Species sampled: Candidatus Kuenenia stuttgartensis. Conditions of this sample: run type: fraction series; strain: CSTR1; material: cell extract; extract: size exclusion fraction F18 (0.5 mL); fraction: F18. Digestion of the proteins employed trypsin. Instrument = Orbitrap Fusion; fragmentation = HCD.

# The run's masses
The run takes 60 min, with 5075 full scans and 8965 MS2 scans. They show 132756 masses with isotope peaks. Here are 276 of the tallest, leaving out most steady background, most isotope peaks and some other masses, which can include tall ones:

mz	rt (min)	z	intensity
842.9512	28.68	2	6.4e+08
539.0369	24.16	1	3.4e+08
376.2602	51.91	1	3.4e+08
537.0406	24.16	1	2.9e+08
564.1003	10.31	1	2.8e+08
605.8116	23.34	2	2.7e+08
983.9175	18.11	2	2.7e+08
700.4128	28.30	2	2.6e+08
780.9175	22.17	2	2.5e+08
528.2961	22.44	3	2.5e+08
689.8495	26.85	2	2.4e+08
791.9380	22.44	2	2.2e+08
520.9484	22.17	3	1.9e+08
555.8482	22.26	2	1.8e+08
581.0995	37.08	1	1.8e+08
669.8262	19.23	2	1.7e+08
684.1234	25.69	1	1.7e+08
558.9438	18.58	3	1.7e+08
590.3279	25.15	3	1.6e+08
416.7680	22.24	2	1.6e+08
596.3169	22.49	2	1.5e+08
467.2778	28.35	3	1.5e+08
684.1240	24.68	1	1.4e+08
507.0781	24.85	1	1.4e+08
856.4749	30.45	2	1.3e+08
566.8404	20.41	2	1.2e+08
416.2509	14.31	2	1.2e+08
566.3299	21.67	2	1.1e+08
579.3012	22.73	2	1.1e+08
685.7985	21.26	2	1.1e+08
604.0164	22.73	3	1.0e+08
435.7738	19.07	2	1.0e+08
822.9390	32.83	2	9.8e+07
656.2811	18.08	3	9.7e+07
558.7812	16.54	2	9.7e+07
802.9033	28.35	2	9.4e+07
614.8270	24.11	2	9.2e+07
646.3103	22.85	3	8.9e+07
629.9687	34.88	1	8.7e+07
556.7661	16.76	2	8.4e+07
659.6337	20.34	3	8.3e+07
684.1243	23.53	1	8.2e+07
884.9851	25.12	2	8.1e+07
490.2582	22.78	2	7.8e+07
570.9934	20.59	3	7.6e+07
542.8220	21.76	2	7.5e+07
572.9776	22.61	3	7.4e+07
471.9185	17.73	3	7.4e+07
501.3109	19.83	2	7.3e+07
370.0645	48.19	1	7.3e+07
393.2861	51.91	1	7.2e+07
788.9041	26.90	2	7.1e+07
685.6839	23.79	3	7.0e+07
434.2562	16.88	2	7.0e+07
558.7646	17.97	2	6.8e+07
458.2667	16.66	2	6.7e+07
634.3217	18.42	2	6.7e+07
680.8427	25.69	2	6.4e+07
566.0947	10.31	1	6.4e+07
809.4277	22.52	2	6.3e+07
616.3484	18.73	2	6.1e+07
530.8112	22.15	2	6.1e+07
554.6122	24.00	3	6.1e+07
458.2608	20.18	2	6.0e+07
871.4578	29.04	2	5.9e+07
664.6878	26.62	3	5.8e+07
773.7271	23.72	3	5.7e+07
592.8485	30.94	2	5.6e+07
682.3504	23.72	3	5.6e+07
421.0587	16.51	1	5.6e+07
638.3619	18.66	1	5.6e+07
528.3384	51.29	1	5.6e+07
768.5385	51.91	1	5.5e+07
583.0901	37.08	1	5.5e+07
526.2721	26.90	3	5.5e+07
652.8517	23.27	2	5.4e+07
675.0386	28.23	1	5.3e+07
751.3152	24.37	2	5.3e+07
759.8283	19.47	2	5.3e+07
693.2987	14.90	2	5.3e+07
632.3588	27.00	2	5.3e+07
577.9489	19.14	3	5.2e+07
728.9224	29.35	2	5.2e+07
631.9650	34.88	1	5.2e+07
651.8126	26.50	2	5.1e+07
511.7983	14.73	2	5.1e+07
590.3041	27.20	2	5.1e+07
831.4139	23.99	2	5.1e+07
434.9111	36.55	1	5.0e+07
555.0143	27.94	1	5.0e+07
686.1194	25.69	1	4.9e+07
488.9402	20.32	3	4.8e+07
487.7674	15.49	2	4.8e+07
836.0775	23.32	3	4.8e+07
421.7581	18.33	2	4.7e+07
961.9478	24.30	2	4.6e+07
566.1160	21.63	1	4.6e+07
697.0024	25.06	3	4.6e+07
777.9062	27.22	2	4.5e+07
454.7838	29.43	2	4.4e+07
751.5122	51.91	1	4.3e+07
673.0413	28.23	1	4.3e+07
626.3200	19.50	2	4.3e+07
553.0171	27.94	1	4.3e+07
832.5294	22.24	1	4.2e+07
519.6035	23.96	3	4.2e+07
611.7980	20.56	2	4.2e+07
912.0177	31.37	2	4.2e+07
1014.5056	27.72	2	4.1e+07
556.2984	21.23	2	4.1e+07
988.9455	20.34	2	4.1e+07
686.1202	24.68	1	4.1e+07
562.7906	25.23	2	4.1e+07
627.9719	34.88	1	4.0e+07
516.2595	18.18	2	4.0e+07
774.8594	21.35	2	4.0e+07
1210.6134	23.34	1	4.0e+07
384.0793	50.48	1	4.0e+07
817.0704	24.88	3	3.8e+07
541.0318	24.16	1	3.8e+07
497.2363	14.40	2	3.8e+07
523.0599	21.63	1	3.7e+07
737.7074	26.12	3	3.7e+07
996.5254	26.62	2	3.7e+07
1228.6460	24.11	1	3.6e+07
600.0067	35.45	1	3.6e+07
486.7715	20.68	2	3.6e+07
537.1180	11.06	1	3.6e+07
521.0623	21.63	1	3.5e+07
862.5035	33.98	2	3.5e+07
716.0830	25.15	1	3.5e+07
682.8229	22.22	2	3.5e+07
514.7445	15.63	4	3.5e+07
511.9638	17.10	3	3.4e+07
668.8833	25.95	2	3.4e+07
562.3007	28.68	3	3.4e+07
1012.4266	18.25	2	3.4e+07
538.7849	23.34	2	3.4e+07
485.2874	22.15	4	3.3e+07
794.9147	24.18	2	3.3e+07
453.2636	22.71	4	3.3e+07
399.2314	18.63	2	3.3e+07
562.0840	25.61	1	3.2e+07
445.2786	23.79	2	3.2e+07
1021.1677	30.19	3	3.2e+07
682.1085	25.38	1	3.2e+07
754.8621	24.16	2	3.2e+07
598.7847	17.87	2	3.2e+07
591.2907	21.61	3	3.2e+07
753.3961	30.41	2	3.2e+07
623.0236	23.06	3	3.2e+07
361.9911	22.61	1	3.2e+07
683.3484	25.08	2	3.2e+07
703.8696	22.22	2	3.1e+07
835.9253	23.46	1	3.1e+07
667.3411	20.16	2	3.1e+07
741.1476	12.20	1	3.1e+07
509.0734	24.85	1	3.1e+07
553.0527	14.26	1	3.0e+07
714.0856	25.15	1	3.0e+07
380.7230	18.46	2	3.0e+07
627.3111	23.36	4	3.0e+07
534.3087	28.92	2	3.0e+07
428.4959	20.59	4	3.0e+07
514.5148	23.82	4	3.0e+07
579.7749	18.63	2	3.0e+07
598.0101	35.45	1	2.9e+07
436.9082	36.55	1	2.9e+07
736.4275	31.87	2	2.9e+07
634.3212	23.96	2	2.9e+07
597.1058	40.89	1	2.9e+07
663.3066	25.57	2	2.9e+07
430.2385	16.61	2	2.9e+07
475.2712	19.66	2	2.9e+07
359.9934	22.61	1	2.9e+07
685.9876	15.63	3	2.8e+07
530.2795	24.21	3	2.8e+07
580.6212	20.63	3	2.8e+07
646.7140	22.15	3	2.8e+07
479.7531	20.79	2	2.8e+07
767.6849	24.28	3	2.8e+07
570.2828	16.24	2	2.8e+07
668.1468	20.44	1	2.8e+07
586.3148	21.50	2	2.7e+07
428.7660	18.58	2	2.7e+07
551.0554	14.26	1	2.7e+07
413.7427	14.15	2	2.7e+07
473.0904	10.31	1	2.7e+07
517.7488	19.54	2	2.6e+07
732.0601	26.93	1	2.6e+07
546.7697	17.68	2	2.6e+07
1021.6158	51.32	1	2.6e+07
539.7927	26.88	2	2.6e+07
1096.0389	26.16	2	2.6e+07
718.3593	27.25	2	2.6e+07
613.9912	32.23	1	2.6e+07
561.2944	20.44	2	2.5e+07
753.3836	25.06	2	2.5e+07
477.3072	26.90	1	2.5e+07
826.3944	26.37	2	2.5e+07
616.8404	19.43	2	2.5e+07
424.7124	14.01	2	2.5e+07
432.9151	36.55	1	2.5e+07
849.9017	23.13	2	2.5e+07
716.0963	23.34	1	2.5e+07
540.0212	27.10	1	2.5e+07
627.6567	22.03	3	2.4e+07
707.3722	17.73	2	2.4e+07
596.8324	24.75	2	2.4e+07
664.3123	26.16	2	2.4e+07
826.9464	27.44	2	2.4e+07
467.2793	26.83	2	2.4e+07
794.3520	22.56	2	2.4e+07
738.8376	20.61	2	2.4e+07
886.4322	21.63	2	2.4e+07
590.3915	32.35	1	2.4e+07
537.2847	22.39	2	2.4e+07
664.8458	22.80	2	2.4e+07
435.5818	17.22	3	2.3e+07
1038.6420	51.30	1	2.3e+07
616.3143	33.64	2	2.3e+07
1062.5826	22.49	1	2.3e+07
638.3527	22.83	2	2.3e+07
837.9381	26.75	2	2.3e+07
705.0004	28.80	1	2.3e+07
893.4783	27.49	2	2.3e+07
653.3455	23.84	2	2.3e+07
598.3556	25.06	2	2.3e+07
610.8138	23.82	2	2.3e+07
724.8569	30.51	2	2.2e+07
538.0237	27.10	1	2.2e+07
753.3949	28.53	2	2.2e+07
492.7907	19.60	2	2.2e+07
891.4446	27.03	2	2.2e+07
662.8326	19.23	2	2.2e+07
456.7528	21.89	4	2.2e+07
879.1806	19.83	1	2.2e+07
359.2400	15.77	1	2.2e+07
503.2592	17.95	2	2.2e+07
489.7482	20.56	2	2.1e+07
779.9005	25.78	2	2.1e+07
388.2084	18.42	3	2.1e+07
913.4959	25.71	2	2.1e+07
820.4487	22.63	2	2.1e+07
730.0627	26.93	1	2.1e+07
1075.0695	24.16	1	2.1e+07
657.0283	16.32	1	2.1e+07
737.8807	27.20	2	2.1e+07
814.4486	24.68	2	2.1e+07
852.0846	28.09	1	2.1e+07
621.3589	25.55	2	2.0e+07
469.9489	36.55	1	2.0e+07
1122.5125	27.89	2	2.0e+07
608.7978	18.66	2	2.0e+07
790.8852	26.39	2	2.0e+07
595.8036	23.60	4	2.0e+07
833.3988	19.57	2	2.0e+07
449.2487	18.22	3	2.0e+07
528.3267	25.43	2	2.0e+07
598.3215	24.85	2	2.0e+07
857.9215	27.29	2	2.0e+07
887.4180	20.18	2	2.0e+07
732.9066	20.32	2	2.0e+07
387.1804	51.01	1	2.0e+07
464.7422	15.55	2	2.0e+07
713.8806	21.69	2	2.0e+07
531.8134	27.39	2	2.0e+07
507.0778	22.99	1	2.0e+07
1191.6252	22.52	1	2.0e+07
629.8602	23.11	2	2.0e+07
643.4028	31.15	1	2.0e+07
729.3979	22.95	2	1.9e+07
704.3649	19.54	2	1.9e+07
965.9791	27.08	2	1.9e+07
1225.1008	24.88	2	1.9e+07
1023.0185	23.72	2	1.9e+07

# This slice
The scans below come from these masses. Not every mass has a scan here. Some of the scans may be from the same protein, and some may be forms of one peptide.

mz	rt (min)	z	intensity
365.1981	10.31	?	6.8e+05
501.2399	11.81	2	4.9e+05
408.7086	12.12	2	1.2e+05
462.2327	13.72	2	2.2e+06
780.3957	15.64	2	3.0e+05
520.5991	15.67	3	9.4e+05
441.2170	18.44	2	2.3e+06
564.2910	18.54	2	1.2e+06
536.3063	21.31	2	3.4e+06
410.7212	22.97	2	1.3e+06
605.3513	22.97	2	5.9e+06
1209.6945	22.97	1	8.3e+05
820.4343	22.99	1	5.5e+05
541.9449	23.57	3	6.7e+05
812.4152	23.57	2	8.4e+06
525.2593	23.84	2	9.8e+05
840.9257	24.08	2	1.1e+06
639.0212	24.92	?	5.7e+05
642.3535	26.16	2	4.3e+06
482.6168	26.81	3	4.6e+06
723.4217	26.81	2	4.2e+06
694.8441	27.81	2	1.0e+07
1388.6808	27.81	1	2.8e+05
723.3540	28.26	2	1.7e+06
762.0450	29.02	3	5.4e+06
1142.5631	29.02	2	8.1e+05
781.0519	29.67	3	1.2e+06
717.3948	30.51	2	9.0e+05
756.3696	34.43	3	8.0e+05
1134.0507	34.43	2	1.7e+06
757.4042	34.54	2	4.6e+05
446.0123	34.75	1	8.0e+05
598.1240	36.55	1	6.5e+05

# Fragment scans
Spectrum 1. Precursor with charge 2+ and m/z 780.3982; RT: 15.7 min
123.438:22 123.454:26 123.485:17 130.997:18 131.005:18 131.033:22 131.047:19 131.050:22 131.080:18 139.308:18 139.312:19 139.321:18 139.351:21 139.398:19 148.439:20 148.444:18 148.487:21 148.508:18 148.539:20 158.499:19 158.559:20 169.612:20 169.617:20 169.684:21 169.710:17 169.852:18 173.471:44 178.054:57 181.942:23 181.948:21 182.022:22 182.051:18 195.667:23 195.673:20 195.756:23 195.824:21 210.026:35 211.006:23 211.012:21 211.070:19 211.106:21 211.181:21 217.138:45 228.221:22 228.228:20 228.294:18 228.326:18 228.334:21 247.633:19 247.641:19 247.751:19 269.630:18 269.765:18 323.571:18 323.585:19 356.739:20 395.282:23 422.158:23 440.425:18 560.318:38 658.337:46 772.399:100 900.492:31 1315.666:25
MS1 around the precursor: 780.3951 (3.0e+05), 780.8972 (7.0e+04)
Suggested sequence: MITGQEKPDNGTIR
ID confidence: 0.90
Ion assignments: 217.138 a2 | 560.318 y5 | 658.337 y12^2+ | 772.399 y7 | 900.492 y8 | 1315.666 y12

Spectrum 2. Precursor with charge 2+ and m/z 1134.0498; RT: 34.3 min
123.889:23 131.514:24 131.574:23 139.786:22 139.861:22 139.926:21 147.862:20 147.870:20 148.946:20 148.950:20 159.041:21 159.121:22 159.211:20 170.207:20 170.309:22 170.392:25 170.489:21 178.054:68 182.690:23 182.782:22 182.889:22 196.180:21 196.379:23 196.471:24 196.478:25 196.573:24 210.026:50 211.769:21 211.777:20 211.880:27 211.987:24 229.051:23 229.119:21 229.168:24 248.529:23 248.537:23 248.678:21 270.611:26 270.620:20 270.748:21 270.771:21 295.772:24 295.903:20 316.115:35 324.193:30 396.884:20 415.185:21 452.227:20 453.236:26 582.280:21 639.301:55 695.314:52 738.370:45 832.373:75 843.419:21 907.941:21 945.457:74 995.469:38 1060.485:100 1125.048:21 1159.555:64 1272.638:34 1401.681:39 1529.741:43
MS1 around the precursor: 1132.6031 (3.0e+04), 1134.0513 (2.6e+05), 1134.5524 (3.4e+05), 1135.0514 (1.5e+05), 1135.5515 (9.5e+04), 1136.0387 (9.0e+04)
Suggested sequence: (pyro)-QIVEEGVQELVDLHNEYNR
ID confidence: 0.99
Ion assignments: 229.119 int. VE | 316.115 int. EEG | 324.193 b3 | 415.185 int. VEEG | 452.227 y3 | 453.236 b4 | 582.280 b5 | 639.301 b6 | 695.314 y5 | 738.370 b7 | 832.373 y6 | 843.419 y14^2+ | 907.941 y15^2+ | 945.457 y7 | 995.469 b9 | 1060.485 y8 | 1125.048 p-18^2+ | 1159.555 y9 | 1272.638 y10 | 1401.681 y11 | 1529.741 y12

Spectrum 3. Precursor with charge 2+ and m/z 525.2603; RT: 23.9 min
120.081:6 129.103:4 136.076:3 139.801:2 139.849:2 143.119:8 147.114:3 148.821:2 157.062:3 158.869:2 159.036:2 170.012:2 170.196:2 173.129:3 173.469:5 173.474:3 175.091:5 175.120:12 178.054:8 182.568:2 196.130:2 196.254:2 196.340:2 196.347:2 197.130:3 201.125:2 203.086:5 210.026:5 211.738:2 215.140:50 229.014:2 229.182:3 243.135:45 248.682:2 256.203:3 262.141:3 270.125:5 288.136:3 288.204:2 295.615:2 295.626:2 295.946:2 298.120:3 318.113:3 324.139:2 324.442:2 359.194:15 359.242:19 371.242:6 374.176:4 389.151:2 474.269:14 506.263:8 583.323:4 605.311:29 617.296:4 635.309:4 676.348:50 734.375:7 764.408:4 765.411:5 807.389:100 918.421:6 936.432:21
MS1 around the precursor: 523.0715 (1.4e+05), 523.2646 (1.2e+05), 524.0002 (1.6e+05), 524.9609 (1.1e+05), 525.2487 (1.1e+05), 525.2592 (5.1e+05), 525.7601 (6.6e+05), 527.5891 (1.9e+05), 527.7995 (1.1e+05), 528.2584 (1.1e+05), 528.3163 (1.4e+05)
Suggested sequence: LEMAMDALR
ID confidence: 0.99
Ion assignments: 175.091 int. MA-28 | 175.120 y1 | 203.086 int. MA | 215.140 a2 | 243.135 b2 | 288.204 y2 | 318.113 int. AMD | 359.242 y3 | 374.176 b3 | 389.151 int. AMDA | 474.269 y4 | 605.311 y5 | 676.348 y6 | 807.389 y7 | 918.421 y8-18 | 936.432 y8

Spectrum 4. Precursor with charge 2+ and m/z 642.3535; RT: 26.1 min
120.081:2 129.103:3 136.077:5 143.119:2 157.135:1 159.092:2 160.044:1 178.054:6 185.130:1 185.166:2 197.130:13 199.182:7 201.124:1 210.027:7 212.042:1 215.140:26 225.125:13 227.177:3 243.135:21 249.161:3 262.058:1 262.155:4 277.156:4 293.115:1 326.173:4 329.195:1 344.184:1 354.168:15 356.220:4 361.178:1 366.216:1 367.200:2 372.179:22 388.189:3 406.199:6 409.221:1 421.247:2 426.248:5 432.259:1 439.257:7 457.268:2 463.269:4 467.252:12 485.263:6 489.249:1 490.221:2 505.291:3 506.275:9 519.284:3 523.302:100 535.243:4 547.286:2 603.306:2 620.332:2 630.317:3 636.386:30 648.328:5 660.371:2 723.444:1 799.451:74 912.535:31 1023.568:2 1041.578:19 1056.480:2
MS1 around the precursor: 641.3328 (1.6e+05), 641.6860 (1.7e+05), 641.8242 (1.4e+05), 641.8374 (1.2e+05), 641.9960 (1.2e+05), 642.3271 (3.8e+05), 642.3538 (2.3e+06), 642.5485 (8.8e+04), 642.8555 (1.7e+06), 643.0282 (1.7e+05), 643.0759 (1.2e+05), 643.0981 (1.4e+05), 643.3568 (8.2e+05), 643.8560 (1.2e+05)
Suggested sequence: ELEIYIPPGPR
ID confidence: 0.99
Ion assignments: 136.077 Y immonium | 215.140 a2 | 225.125 b2-18 | 243.135 b2 | 249.161 int. IY-28 | 262.155 y5^2+ | 277.156 int. IY | 329.195 y3 | 344.184 a3 | 354.168 b3-18 | 356.220 int. LEI | 372.179 b3 | 388.189 int. EIY-18 | 406.199 int. EIY | 409.221 y4-17 | 426.248 y4 | 457.268 a4 | 467.252 b4-18 | 485.263 b4 | 506.275 y5-17 | 519.284 int. LEIY | 523.302 y5 | 620.332 a5 | 630.317 b5-18 | 636.386 y6 | 648.328 b5 | 799.451 y7 | 912.535 y8 | 1023.568 y9-18 | 1041.578 y9

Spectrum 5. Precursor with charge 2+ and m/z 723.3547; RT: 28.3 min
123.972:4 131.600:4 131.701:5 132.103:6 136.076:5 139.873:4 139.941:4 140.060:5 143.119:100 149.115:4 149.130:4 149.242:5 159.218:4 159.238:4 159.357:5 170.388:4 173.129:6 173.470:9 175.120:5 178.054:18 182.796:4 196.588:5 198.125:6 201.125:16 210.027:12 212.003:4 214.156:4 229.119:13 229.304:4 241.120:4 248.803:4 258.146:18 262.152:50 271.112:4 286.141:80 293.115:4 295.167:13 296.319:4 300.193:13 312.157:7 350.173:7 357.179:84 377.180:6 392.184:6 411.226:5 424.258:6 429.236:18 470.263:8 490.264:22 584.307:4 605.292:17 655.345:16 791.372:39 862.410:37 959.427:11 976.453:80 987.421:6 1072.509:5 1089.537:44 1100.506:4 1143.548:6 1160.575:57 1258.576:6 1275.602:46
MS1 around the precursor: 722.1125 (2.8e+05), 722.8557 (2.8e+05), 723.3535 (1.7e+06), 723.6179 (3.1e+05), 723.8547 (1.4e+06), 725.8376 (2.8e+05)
Suggested sequence: (cam)-IDALNAWDLDSR
ID confidence: 0.85
Runners-up: anything else (0.15)
Ion assignments: 143.119 a1 | 175.120 y1 | 201.125 int. DL-28 | 229.119 int. DL | 258.146 a2 | 262.152 y2 | 286.141 b2 | 357.179 b3 | 377.180 y3 | 470.263 b4 | 490.264 y4 | 584.307 b5 | 605.292 y5 | 655.345 b6 | 791.372 y6 | 862.410 y7 | 959.427 y8-17 | 976.453 y8 | 1072.509 y9-17 | 1089.537 y9 | 1143.548 y10-17 | 1160.575 y10 | 1258.576 y11-17 | 1275.602 y11

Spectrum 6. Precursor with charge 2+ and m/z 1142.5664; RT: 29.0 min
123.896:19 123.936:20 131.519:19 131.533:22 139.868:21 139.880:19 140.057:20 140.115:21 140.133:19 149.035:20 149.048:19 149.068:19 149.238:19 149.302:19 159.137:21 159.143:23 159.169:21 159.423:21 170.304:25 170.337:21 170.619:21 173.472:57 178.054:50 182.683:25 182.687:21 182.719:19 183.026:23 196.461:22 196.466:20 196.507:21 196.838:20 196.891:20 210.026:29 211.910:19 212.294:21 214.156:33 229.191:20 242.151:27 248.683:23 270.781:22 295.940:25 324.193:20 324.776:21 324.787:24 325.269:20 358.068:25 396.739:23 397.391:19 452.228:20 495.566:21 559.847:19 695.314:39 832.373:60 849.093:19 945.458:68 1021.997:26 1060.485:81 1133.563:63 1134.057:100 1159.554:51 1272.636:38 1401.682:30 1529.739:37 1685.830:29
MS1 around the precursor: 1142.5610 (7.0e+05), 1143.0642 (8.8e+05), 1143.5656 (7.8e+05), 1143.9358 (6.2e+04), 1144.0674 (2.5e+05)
Against scan 2, the neutral mass is about 17.03 Da heavier. Shared peaks include scan 2's y5, y6, y7, y8, y9, y10, y11 and y12.
Suggested sequence: QIVEEGVQELVDLHNEYNR
ID confidence: 0.99
Ion assignments: 214.156 a2 | 242.151 b2 | 324.193 b3-17 | 452.228 y3 | 695.314 y5 | 832.373 y6 | 945.458 y7 | 1021.997 y17^2+ | 1060.485 y8 | 1133.563 p-18^2+ | 1134.057 p-17^2+ | 1159.554 y9 | 1272.636 y10 | 1401.682 y11 | 1529.739 y12 | 1685.830 y14

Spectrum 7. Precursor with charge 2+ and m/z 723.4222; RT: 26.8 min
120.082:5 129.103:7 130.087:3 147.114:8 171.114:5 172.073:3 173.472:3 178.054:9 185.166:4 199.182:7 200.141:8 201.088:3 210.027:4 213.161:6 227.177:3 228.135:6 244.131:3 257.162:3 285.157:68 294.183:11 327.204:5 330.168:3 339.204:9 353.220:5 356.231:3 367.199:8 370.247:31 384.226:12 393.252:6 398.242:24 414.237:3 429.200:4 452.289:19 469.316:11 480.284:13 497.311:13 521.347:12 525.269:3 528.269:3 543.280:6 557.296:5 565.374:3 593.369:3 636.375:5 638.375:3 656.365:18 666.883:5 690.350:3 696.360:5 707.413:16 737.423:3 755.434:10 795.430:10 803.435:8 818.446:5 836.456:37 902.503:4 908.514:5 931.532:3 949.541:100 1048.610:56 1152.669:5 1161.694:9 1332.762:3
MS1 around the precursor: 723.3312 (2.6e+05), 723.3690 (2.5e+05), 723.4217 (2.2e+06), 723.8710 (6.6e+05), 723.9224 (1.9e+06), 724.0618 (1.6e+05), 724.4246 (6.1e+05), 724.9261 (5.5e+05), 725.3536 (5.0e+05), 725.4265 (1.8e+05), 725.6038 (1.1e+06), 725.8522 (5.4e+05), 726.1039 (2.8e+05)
Suggested sequence: LGNLVIEADKVFK
ID confidence: 0.99
Ion assignments: 120.082 F immonium | 129.103 y1-18 | 130.087 y1-17 | 147.114 y1 | 171.114 b2 | 172.073 int. GN | 185.166 int. LV-28 | 200.141 int. NL-28 | 201.088 int. EA | 213.161 int. LV | 228.135 int. NL | 244.131 int. DK | 257.162 a3 | 285.157 b3 | 294.183 y2 | 327.204 int. NLV | 370.247 a4 | 384.226 int. GNLV | 393.252 y3 | 398.242 b4 | 414.237 int. ADKV | 429.200 int. IEAD | 469.316 a5 | 480.284 b5-17 | 497.311 b5 | 521.347 y4 | 593.369 b6-17 | 636.375 y5 | 638.375 y11^2+ | 666.883 y12^2+ | 707.413 y6 | 818.446 y7-18 | 836.456 y7 | 931.532 y8-18 | 949.541 y8 | 1048.610 y9 | 1152.669 b11 | 1161.694 y10 | 1332.762 y12

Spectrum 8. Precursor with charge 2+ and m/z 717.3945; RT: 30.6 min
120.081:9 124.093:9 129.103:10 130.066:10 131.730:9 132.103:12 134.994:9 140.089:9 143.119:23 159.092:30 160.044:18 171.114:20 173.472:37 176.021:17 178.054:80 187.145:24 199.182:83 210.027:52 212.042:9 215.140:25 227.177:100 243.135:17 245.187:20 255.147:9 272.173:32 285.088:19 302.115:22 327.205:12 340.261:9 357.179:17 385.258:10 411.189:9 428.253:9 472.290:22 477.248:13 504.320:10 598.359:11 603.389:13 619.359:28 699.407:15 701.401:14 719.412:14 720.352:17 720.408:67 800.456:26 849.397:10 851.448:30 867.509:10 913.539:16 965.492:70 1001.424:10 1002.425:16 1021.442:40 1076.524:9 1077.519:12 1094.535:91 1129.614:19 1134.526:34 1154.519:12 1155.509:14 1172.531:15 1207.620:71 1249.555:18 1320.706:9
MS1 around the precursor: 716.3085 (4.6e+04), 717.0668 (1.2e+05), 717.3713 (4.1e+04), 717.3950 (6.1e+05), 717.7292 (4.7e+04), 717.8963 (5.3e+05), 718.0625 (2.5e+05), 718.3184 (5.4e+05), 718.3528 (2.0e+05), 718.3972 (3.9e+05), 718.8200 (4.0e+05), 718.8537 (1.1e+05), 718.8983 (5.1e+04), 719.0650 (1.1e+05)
Suggested sequence: ILIENMTFSLPR
ID confidence: 0.99
Ion assignments: 120.081 F immonium | 199.182 a2 | 215.140 int. IE-28 | 227.177 b2 | 243.135 int. IE | 255.147 y2-17 | 272.173 y2 | 340.261 b3 | 357.179 int. IEN | 385.258 y3 | 472.290 y4 | 619.359 y5 | 720.408 y6 | 851.448 y7 | 965.492 y8 | 1076.524 y9-18 | 1077.519 y9-18 13C | 1094.535 y9 | 1207.620 y10 | 1320.706 y11

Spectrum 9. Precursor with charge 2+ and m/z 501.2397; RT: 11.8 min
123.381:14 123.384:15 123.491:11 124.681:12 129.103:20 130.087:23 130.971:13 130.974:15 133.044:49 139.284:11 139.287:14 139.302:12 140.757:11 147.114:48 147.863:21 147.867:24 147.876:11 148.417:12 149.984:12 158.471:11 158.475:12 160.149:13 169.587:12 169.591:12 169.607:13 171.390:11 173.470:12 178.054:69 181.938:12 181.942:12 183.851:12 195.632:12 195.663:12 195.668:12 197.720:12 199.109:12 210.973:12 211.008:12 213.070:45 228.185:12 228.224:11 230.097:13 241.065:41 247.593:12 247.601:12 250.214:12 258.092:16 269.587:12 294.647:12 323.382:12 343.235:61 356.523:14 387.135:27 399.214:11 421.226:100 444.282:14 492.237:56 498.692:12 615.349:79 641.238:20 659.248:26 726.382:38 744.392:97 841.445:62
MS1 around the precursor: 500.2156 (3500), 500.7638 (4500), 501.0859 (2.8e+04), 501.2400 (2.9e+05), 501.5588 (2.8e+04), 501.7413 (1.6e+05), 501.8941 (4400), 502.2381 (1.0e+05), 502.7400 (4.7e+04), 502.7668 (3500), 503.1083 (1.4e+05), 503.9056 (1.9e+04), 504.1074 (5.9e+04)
Suggested sequence: C(cam)PEGNTPVK
ID confidence: 0.99
Ion assignments: 129.103 y1-18 | 130.087 y1-17 | 133.044 a1 | 147.114 y1 | 199.109 int. TP | 230.097 a2 | 258.092 b2 | 343.235 y3 | 387.135 b3 | 421.226 y8^2+ | 444.282 y4 | 492.237 p-18^2+ | 615.349 y6 | 641.238 b6-18 | 659.248 b6 | 726.382 y7-18 | 744.392 y7 | 841.445 y8

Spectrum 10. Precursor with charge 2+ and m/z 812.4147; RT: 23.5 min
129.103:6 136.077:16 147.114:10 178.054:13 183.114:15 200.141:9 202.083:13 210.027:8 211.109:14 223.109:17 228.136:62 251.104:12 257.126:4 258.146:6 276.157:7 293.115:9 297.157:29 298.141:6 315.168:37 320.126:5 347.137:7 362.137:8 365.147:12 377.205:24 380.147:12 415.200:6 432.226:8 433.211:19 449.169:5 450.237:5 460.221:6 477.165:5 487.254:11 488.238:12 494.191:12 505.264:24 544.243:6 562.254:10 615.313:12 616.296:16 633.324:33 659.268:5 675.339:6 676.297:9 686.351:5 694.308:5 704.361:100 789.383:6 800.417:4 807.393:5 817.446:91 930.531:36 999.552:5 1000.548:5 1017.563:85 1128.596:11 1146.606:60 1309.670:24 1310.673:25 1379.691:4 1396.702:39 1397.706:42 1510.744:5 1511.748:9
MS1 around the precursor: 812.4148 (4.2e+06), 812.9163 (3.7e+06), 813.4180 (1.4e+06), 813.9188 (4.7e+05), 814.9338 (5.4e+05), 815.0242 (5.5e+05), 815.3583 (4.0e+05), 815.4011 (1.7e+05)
Suggested sequence: INSYESLLAQQTEK
ID confidence: 0.99
Ion assignments: 129.103 y1-18 | 136.077 Y immonium | 147.114 y1 | 200.141 a2 | 202.083 int. NS | 211.109 b2-17 | 223.109 int. SY-28 | 228.136 b2 | 251.104 int. SY | 257.126 int. QQ | 258.146 y2-18 | 276.157 y2 | 293.115 int. YE | 297.157 b3-18 | 298.141 b3-17 | 315.168 b3 | 347.137 int. NSY-18 | 362.137 int. SYE-18 | 365.147 int. NSY | 377.205 y3 | 380.147 int. SYE | 460.221 b4-18 | 487.254 y4-18 | 488.238 y4-17 | 494.191 int. NSYE | 505.264 y4 | 615.313 y5-18 | 616.296 y5-17 | 633.324 y5 | 676.297 b6-18 | 686.351 y6-18 | 694.308 b6 | 704.361 y6 | 789.383 b7-18 | 800.417 y7-17 | 807.393 b7 | 817.446 y7 | 930.531 y8 | 999.552 y9-18 | 1000.548 y9-18 13C | 1017.563 y9 | 1128.596 y10-18 | 1146.606 y10 | 1309.670 y11 | 1310.673 y11 13C | 1396.702 y12 | 1397.706 y12 13C | 1510.744 y13

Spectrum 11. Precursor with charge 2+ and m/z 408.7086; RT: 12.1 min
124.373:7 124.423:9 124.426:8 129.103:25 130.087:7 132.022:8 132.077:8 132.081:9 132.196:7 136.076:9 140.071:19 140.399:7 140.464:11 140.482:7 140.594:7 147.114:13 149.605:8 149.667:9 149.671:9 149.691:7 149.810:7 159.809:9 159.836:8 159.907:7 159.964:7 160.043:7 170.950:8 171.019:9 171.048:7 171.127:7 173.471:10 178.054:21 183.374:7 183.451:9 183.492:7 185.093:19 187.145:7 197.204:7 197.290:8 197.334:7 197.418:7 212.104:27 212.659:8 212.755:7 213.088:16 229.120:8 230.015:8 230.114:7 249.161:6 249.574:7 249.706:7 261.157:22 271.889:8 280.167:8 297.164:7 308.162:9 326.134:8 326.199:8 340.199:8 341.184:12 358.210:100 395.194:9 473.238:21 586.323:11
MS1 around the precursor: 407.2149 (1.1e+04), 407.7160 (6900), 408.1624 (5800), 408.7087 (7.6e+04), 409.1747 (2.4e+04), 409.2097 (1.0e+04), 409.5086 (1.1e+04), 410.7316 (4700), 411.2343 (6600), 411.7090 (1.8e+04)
Suggested sequence: ETLDPNK
ID confidence: 0.99
Ion assignments: 129.103 y1-18 | 130.087 y1-17 | 147.114 y1 | 213.088 b2-18 | 261.157 y2 | 340.199 y3-18 | 341.184 y3-17 | 358.210 y3 | 473.238 y4 | 586.323 y5

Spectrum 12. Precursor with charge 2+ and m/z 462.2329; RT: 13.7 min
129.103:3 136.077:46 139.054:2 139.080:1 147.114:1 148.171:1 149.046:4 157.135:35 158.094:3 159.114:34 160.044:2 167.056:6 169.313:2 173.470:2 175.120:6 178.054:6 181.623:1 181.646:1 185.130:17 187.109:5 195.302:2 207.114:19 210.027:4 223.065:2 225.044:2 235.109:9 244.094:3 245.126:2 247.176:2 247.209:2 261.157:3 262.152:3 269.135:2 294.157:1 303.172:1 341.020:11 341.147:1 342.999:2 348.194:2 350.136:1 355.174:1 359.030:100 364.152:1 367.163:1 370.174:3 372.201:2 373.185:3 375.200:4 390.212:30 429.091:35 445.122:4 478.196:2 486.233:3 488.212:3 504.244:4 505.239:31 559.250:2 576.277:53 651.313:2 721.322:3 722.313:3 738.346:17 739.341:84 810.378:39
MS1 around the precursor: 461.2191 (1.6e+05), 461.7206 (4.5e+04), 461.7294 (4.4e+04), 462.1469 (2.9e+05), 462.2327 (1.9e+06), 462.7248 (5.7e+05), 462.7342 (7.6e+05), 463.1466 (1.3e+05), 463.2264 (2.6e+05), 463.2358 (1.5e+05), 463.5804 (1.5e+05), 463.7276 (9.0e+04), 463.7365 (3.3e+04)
Suggested sequence: LAYADQSR
ID confidence: 0.99
Ion assignments: 136.077 Y immonium | 157.135 a2 | 158.094 y1-17 | 175.120 y1 | 185.130 b2 | 207.114 int. AY-28 | 235.109 int. AY | 244.094 int. DQ | 245.126 y2-17 | 262.152 y2 | 348.194 b3 | 350.136 int. YAD | 370.174 y6^2+ | 372.201 y3-18 | 373.185 y3-17 | 390.212 y3 | 478.196 int. YADQ | 488.212 y4-17 | 505.239 y4 | 559.250 y5-17 | 576.277 y5 | 722.313 y6-17 | 739.341 y6 | 810.378 y7

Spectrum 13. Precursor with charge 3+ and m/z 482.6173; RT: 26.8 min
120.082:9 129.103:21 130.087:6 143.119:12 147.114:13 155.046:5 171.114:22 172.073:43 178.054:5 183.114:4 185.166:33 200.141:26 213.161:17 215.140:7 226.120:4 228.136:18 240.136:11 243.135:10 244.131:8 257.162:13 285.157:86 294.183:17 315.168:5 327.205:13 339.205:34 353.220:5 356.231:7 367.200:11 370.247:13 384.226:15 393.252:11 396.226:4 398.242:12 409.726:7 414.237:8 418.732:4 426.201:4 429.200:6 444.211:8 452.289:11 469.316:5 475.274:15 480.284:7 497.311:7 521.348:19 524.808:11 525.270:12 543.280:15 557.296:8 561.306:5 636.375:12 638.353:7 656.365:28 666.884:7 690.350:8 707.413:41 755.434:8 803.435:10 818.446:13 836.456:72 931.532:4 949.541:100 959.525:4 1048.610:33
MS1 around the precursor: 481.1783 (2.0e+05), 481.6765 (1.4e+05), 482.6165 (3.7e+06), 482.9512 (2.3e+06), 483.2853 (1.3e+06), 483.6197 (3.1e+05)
The same neutral mass as scan 7, at another charge and at about the same time. Recurring here: that scan's y3, y4, y5, y6, y7, y8, y9 and y12^2+.
Suggested sequence: LGNLVIEADKVFK
ID confidence: 0.99
Ion assignments: 120.082 F immonium | 129.103 y1-18 | 130.087 y1-17 | 143.119 a2 | 147.114 y1 | 171.114 b2 | 172.073 int. GN | 185.166 int. LV-28 | 200.141 int. NL-28 | 213.161 int. LV | 215.140 int. IE-28 | 228.136 int. NL | 243.135 int. IE | 244.131 int. DK | 257.162 a3 | 285.157 b3 | 294.183 y2 | 315.168 int. ADK | 327.205 int. NLV | 370.247 a4 | 384.226 int. GNLV | 393.252 y3 | 398.242 b4 | 409.726 y7-18^2+ | 414.237 int. ADKV | 418.732 y7^2+ | 429.200 int. IEAD | 444.211 int. EADK | 469.316 a5 | 475.274 y8^2+ | 480.284 b5-17 | 497.311 b5 | 521.348 y4 | 524.808 y9^2+ | 636.375 y5 | 666.884 y12^2+ | 707.413 y6 | 818.446 y7-18 | 836.456 y7 | 931.532 y8-18 | 949.541 y8 | 1048.610 y9

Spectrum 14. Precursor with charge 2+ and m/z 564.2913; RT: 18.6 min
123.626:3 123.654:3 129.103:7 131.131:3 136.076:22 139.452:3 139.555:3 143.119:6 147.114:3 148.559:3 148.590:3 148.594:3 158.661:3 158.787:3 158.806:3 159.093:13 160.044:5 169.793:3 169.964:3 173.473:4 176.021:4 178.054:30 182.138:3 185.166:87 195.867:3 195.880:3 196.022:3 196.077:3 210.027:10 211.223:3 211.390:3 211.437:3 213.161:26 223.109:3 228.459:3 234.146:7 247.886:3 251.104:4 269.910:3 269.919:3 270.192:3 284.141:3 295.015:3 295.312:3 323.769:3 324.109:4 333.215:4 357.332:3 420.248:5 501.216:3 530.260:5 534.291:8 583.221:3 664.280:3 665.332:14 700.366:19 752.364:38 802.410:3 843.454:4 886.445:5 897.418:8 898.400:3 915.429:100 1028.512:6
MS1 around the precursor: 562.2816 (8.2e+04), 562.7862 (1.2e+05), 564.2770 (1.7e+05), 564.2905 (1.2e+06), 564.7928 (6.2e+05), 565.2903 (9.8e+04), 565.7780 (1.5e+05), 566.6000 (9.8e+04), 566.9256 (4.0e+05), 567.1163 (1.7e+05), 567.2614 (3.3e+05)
Suggested sequence: VIYSMNSVSK
ID confidence: 0.99
Ion assignments: 129.103 y1-18 | 136.076 Y immonium | 147.114 y1 | 185.166 a2 | 213.161 b2 | 223.109 int. YS-28 | 234.146 y2 | 251.104 int. YS | 333.215 y3 | 420.248 y4 | 534.291 y5 | 665.332 y6 | 752.364 y7 | 897.418 y8-18 | 898.400 y8-17 | 915.429 y8 | 1028.512 y9

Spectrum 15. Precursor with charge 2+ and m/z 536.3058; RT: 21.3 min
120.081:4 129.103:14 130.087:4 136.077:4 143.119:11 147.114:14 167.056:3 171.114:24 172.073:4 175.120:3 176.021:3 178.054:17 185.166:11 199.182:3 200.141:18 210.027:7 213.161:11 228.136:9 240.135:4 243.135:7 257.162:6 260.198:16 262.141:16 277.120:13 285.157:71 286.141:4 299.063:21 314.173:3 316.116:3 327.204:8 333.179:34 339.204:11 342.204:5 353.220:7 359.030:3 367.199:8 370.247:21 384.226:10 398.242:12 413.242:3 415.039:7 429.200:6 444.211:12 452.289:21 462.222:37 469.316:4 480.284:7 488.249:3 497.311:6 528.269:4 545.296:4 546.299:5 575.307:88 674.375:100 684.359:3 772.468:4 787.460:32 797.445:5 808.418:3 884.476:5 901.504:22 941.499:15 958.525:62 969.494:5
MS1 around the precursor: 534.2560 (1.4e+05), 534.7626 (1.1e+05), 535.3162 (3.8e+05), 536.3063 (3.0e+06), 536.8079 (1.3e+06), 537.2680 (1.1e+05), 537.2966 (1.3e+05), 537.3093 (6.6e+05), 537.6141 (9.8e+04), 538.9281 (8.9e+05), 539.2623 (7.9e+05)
Against scan 7, this peptide measures about 374.23 Da lighter. Recurring here: scan 7's b2, b3, b4, b5 and y1. Moved by the same mass: scan 7's y5 to 262.141 (y2 here), y6 to 333.179 (y3 here), y7 to 462.222 (y4 here), y8 to 575.307 (y5 here), y9 to 674.375 (y6 here).
Suggested sequence: LGNLVIEADK
ID confidence: 0.99
Ion assignments: 129.103 y1-18 | 130.087 y1-17 | 143.119 a2 | 147.114 y1 | 171.114 b2 | 172.073 int. GN | 185.166 int. LV-28 | 200.141 int. NL-28 | 213.161 int. LV | 228.136 int. NL | 243.135 int. IE | 257.162 a3 | 262.141 y2 | 285.157 b3 | 314.173 int. IEA | 316.116 int. EAD | 327.204 int. NLV | 333.179 y3 | 342.204 int. VIE | 370.247 a4 | 384.226 int. GNLV | 398.242 b4 | 413.242 int. VIEA | 429.200 int. IEAD | 444.211 y4-18 | 462.222 y4 | 469.316 a5 | 480.284 b5-17 | 497.311 b5 | 575.307 y5 | 674.375 y6 | 787.460 y7 | 884.476 y8-17 | 901.504 y8 | 941.499 y9-17 | 958.525 y9

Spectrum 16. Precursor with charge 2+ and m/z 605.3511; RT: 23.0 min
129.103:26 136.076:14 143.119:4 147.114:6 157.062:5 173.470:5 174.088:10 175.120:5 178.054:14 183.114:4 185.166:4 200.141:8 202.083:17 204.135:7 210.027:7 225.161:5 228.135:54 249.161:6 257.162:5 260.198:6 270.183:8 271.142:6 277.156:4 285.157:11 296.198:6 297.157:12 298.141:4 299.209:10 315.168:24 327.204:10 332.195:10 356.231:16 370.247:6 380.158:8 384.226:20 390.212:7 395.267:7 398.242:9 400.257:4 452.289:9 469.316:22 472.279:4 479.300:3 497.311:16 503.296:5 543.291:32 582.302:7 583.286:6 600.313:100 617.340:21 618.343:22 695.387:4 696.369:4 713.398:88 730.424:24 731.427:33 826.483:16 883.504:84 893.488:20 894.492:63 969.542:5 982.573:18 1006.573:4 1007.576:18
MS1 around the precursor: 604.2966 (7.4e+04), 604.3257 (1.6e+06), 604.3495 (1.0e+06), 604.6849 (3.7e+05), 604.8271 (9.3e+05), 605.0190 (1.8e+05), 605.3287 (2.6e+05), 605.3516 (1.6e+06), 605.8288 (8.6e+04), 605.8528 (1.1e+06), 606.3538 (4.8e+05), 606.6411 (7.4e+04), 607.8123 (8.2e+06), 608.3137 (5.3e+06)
Suggested sequence: GGIVGIIGPNGAGK
ID confidence: 0.99
Ion assignments: 129.103 y1-18 | 147.114 y1 | 200.141 a3 | 204.135 y2 | 228.135 b3 | 257.162 y3-18 | 270.183 int. GIV | 299.209 a4 | 315.168 y4-17 | 327.204 b4 | 332.195 y4 | 356.231 a5 | 384.226 b5 | 469.316 a6 | 479.300 b6-18 | 497.311 b6 | 543.291 y6 | 583.286 y7-17 | 600.313 y7 | 696.369 y8-17 | 713.398 y8 | 826.483 y9 | 883.504 y10 | 982.573 y11 | 1006.573 b12

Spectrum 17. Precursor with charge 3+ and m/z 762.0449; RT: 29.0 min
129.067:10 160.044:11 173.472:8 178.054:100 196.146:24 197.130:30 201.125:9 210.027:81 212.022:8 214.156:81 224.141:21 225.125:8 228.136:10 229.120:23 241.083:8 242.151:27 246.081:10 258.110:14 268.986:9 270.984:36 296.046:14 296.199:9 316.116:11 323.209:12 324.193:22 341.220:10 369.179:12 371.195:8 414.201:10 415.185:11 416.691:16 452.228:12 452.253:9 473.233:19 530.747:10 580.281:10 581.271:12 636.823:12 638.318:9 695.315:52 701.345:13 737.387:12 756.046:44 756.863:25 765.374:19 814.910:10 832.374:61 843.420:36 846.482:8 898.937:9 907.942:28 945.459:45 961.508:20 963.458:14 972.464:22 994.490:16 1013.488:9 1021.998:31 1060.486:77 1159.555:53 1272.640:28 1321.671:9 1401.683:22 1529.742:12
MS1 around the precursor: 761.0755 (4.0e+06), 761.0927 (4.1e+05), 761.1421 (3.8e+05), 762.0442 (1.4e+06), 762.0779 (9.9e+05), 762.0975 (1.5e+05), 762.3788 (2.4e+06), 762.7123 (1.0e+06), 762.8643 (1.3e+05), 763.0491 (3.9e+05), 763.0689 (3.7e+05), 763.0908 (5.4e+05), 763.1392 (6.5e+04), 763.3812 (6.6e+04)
The same neutral mass as scan 6, at another charge and at about the same time. The peaks in common include scan 6's y6, y7, y8, y9, y10, y11, y12 and y17^2+.
Suggested sequence: QIVEEGVQELVDLHNEYNR
ID confidence: 0.99
Ion assignments: 201.125 int. VE-28 | 214.156 a2 | 224.141 b2-18 | 225.125 b2-17 | 228.136 int. VQ | 229.120 int. VE | 242.151 b2 | 258.110 int. QE | 316.116 int. EEG | 323.209 b3-18 | 324.193 b3-17 | 341.220 b3 | 371.195 int. QEL | 414.201 int. EGVQ | 415.185 int. VEEG | 416.691 y6^2+ | 452.228 y3 | 452.253 b4-18 | 473.233 y7^2+ | 530.747 y8^2+ | 580.281 y9^2+ | 581.271 y4 | 636.823 y10^2+ | 638.318 b6-18 | 695.315 y5 | 701.345 y11^2+ | 737.387 b7-18 | 756.046 p-18^3+ | 756.863 y12-17^2+ | 765.374 y12^2+ | 814.910 y13^2+ | 832.374 y6 | 843.420 y14^2+ | 898.937 y15-18^2+ | 907.942 y15^2+ | 945.459 y7 | 963.458 y16-18^2+ | 972.464 y16^2+ | 994.490 b9-18 | 1013.488 y17-17^2+ | 1021.998 y17^2+ | 1060.486 y8 | 1159.555 y9 | 1272.640 y10 | 1321.671 b12-18 | 1401.683 y11 | 1529.742 y12

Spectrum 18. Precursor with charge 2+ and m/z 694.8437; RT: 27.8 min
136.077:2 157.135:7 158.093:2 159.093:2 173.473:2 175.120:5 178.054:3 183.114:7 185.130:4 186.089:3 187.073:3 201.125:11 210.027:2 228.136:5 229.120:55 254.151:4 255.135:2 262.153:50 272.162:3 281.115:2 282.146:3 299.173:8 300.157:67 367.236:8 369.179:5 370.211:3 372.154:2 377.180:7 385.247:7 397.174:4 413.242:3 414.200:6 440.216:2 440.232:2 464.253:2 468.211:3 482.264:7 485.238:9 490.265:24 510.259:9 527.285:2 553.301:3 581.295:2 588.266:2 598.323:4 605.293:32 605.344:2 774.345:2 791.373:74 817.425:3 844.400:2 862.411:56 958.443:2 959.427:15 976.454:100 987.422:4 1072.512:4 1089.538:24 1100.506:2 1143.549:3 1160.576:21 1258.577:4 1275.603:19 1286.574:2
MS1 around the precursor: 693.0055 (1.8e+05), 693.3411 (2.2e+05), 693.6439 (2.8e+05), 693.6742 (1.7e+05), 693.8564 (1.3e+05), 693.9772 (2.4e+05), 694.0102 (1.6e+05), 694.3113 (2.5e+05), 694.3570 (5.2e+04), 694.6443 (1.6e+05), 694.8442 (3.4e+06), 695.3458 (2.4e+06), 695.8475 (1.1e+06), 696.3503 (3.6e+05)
Relative to scan 5, this peptide measures about 57.02 Da lighter. Recurring here: scan 5's y4, y5, y6, y7, y8, y9, y10 and y11. Moved by the same mass: scan 5's b2 to 229.120, b3 to 300.157, b4 to 413.242, b5 to 527.285, b6 to 598.323.
Suggested sequence: IDALNAWDLDSR
ID confidence: 0.99
Ion assignments: 157.135 int. AL-28 | 158.093 y1-17 | 159.093 W immonium | 175.120 y1 | 185.130 int. AL | 186.089 int. NA | 187.073 int. DA | 201.125 a2 | 228.136 int. LN | 229.120 b2 | 262.153 y2 | 272.162 a3 | 282.146 b3-18 | 299.173 int. ALN | 300.157 b3 | 370.211 int. ALNA | 377.180 y3 | 385.247 a4 | 413.242 b4 | 414.200 int. DALN | 490.265 y4 | 510.259 b5-17 | 527.285 b5 | 581.295 b6-17 | 588.266 y5-17 | 598.323 b6 | 605.293 y5 | 774.345 y6-17 | 791.373 y6 | 844.400 y7-18 | 862.411 y7 | 958.443 y8-18 | 959.427 y8-17 | 976.454 y8 | 1072.512 y9-17 | 1089.538 y9 | 1143.549 y10-17 | 1160.576 y10 | 1258.577 y11-17 | 1275.603 y11

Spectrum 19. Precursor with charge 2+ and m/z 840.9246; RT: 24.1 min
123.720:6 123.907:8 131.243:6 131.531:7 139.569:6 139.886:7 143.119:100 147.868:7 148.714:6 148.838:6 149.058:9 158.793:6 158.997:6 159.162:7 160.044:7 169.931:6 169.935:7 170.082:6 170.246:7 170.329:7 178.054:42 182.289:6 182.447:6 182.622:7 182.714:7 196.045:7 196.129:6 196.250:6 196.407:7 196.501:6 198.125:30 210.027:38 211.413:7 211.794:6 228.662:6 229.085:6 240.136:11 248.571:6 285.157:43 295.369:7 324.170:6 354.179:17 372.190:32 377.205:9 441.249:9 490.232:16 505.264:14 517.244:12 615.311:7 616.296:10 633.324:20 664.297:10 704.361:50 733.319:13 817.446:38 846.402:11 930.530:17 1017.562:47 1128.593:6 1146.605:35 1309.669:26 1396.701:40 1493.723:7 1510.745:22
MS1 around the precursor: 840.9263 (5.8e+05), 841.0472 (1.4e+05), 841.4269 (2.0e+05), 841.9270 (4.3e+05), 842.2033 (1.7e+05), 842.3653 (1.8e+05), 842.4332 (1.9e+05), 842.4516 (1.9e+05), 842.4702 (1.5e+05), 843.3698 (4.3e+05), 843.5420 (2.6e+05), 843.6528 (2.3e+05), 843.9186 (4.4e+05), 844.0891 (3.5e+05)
Relative to scan 10, the neutral mass is about 57.02 Da heavier. Shared peaks include that scan's y6, y7, y8, y9, y10, y11, y12 and y13. Shifted by that mass: scan 10's b2 to 285.157, b3 to 372.190.
Suggested sequence: (cam)-INSYESLLAQQTEK
ID confidence: 0.80
Runners-up: anything else (0.20)
Ion assignments: 143.119 a1 | 285.157 b2 | 354.179 b3-18 | 372.190 b3 | 377.205 y3 | 441.249 int. LAQQ | 505.264 y4 | 517.244 b4-18 | 615.311 y5-18 | 616.296 y5-17 | 633.324 y5 | 664.297 b5 | 704.361 y6 | 733.319 b6-18 | 817.446 y7 | 846.402 b7-18 | 930.530 y8 | 1017.562 y9 | 1128.593 y10-18 | 1146.605 y10 | 1309.669 y11 | 1396.701 y12 | 1493.723 y13-17 | 1510.745 y13

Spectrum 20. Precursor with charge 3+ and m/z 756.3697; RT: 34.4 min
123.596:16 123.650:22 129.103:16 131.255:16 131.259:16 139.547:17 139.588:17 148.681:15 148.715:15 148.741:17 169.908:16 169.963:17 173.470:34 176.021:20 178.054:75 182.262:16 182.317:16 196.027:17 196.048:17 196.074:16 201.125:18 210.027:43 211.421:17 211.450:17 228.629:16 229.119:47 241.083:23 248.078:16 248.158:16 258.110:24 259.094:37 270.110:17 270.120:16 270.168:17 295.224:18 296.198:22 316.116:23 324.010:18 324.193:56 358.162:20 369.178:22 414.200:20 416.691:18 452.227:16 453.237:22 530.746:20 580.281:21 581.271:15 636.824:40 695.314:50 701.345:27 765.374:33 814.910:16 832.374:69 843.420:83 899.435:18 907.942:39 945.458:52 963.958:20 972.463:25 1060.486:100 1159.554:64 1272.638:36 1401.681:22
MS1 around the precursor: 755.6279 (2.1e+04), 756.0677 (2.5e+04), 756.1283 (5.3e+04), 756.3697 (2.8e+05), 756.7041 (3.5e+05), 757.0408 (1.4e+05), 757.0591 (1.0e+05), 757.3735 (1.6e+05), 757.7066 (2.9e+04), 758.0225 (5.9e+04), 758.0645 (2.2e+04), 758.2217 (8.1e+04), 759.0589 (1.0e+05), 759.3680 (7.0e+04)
Same neutral mass as scan 2, at another charge and at about the same time. Recurring here: that scan's y6, y7, y8, y9, y10, y11, y14^2+ and y15^2+.
Suggested sequence: (pyro)-QIVEEGVQELVDLHNEYNR
ID confidence: 0.99
Ion assignments: 201.125 int. VE-28 | 229.119 int. VE | 241.083 int. EE-18 | 258.110 int. QE | 259.094 int. EE | 296.198 a3 | 316.116 int. EEG | 324.193 b3 | 358.162 int. VEE | 414.200 int. EGVQ | 416.691 y6^2+ | 452.227 y3 | 453.237 b4 | 530.746 y8^2+ | 580.281 y9^2+ | 581.271 y4 | 636.824 y10^2+ | 695.314 y5 | 701.345 y11^2+ | 765.374 y12^2+ | 814.910 y13^2+ | 832.374 y6 | 843.420 y14^2+ | 899.435 b16-18^2+ | 907.942 y15^2+ | 945.458 y7 | 963.958 y16-17^2+ | 972.463 y16^2+ | 1060.486 y8 | 1159.554 y9 | 1272.638 y10 | 1401.681 y11

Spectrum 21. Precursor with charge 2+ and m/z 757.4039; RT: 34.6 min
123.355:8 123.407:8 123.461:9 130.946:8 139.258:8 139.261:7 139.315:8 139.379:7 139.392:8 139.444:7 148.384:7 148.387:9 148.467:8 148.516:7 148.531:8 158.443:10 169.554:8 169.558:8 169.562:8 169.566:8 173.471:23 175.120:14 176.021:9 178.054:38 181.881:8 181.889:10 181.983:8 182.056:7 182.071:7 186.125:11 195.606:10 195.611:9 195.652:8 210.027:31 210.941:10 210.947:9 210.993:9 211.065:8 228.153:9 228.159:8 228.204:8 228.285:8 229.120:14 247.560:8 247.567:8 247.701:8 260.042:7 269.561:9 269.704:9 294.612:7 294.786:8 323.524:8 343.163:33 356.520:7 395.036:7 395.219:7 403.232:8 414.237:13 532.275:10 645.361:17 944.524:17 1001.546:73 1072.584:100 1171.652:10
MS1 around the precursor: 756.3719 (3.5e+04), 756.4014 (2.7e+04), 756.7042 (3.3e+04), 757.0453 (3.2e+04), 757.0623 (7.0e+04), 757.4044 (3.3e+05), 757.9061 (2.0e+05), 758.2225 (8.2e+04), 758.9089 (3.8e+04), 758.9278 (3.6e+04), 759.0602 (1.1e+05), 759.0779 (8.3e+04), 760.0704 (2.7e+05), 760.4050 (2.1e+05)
Suggested sequence: LDNVAGWILELDR
ID confidence: 0.99
Ion assignments: 175.120 y1 | 229.120 b2 | 343.163 b3 | 403.232 y3 | 532.275 y4 | 645.361 y5 | 944.524 y7 | 1001.546 y8 | 1072.584 y9 | 1171.652 y10

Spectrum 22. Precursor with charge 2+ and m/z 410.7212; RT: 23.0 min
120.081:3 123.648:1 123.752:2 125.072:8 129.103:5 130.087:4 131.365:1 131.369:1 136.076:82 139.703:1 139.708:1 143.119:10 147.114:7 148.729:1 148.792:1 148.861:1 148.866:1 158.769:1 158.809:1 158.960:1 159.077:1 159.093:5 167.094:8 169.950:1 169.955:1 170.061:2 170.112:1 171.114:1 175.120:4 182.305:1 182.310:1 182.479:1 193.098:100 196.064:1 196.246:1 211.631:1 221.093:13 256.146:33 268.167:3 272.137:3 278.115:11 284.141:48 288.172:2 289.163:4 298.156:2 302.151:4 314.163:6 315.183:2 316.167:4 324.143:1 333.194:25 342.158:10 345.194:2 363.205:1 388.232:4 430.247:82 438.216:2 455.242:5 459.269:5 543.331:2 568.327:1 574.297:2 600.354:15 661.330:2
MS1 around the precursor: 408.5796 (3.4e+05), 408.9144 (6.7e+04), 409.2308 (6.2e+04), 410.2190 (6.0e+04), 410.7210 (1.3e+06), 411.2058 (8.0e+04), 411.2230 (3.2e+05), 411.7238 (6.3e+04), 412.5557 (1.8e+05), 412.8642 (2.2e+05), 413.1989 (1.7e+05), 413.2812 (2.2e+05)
Suggested sequence: GYGIPWK
ID confidence: 0.99
Ion assignments: 129.103 y1-18 | 130.087 y1-17 | 136.076 Y immonium | 143.119 int. GI-28 | 147.114 y1 | 159.093 W immonium | 171.114 int. GI | 193.098 a2 | 221.093 b2 | 256.146 int. PW-28 | 268.167 int. GIP | 278.115 b3 | 284.141 int. PW | 315.183 y2-18 | 316.167 y2-17 | 333.194 y2 | 430.247 y3 | 543.331 y4 | 600.354 y5

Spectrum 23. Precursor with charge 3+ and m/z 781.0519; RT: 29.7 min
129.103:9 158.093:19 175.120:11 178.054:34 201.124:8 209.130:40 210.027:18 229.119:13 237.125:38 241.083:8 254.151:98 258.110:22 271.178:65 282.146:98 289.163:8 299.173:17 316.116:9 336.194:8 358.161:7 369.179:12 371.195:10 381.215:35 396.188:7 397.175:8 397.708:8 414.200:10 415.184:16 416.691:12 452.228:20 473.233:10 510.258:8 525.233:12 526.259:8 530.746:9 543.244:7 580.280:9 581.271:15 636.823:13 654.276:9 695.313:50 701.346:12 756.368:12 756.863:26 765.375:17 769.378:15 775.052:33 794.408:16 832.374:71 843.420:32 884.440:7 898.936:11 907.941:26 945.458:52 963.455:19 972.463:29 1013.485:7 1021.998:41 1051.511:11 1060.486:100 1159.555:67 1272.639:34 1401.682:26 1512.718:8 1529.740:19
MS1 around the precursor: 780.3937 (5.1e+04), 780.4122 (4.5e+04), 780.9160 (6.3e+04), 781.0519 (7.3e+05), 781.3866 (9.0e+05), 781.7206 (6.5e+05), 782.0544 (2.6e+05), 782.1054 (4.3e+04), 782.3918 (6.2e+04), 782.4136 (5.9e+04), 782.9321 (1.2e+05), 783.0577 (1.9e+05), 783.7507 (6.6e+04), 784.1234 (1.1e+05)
Suggested sequence: no reliable match

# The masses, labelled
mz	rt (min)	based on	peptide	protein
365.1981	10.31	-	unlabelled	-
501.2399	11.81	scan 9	C(cam)PEGNTPVK	oleB
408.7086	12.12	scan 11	ETLDPNK	oleB
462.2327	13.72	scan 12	LAYADQSR	oleB
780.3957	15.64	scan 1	MITGQEKPDNGTIR	oleB
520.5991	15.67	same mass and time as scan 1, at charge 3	MITGQEKPDNGTIR	oleB
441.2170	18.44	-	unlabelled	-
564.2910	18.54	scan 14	VIYSMNSVSK	oleB
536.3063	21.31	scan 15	LGNLVIEADK	oleB
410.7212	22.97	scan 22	GYGIPWK	oleB
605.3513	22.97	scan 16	GGIVGIIGPNGAGK	oleB
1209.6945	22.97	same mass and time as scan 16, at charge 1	GGIVGIIGPNGAGK	oleB
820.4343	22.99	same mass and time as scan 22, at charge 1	GYGIPWK	oleB
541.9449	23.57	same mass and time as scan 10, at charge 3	INSYESLLAQQTEK	oleB
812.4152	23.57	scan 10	INSYESLLAQQTEK	oleB
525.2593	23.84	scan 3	LEMAMDALR	oleB
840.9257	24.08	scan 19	(cam)-INSYESLLAQQTEK (uncertain)	oleB, if the peptide is right
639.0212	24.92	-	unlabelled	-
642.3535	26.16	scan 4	ELEIYIPPGPR	oleB
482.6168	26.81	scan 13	LGNLVIEADKVFK	oleB
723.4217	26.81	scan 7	LGNLVIEADKVFK	oleB
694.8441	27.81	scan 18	IDALNAWDLDSR	oleB
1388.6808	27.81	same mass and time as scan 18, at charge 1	IDALNAWDLDSR	oleB
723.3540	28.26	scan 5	(cam)-IDALNAWDLDSR	oleB
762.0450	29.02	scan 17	QIVEEGVQELVDLHNEYNR	oleB
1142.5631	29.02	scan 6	QIVEEGVQELVDLHNEYNR	oleB
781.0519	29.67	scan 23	unlabelled	-
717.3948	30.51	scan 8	ILIENMTFSLPR	oleB
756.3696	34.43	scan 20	(pyro)-QIVEEGVQELVDLHNEYNR	oleB
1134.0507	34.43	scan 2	(pyro)-QIVEEGVQELVDLHNEYNR	oleB
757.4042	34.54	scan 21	LDNVAGWILELDR	oleB
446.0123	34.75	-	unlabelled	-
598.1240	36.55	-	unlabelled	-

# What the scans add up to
- Scans 1, 2, 3, 4, 5, 6, 7, 8, 9, 10, 11, 12, 13, 14, 15, 16, 17, 18, 20, 21 and 22: 16 peptides of Energy-dependent translational throttle protein EttA (oleB, Q1Q5R4, Kuenenia stuttgartiensis). These scans cover residues 8-17, 91-109, 137-166, 227-246, 296-309, 313-336, 342-367, 373-386 and 393-407 of its 561 residues. Scan 19 may belong here too.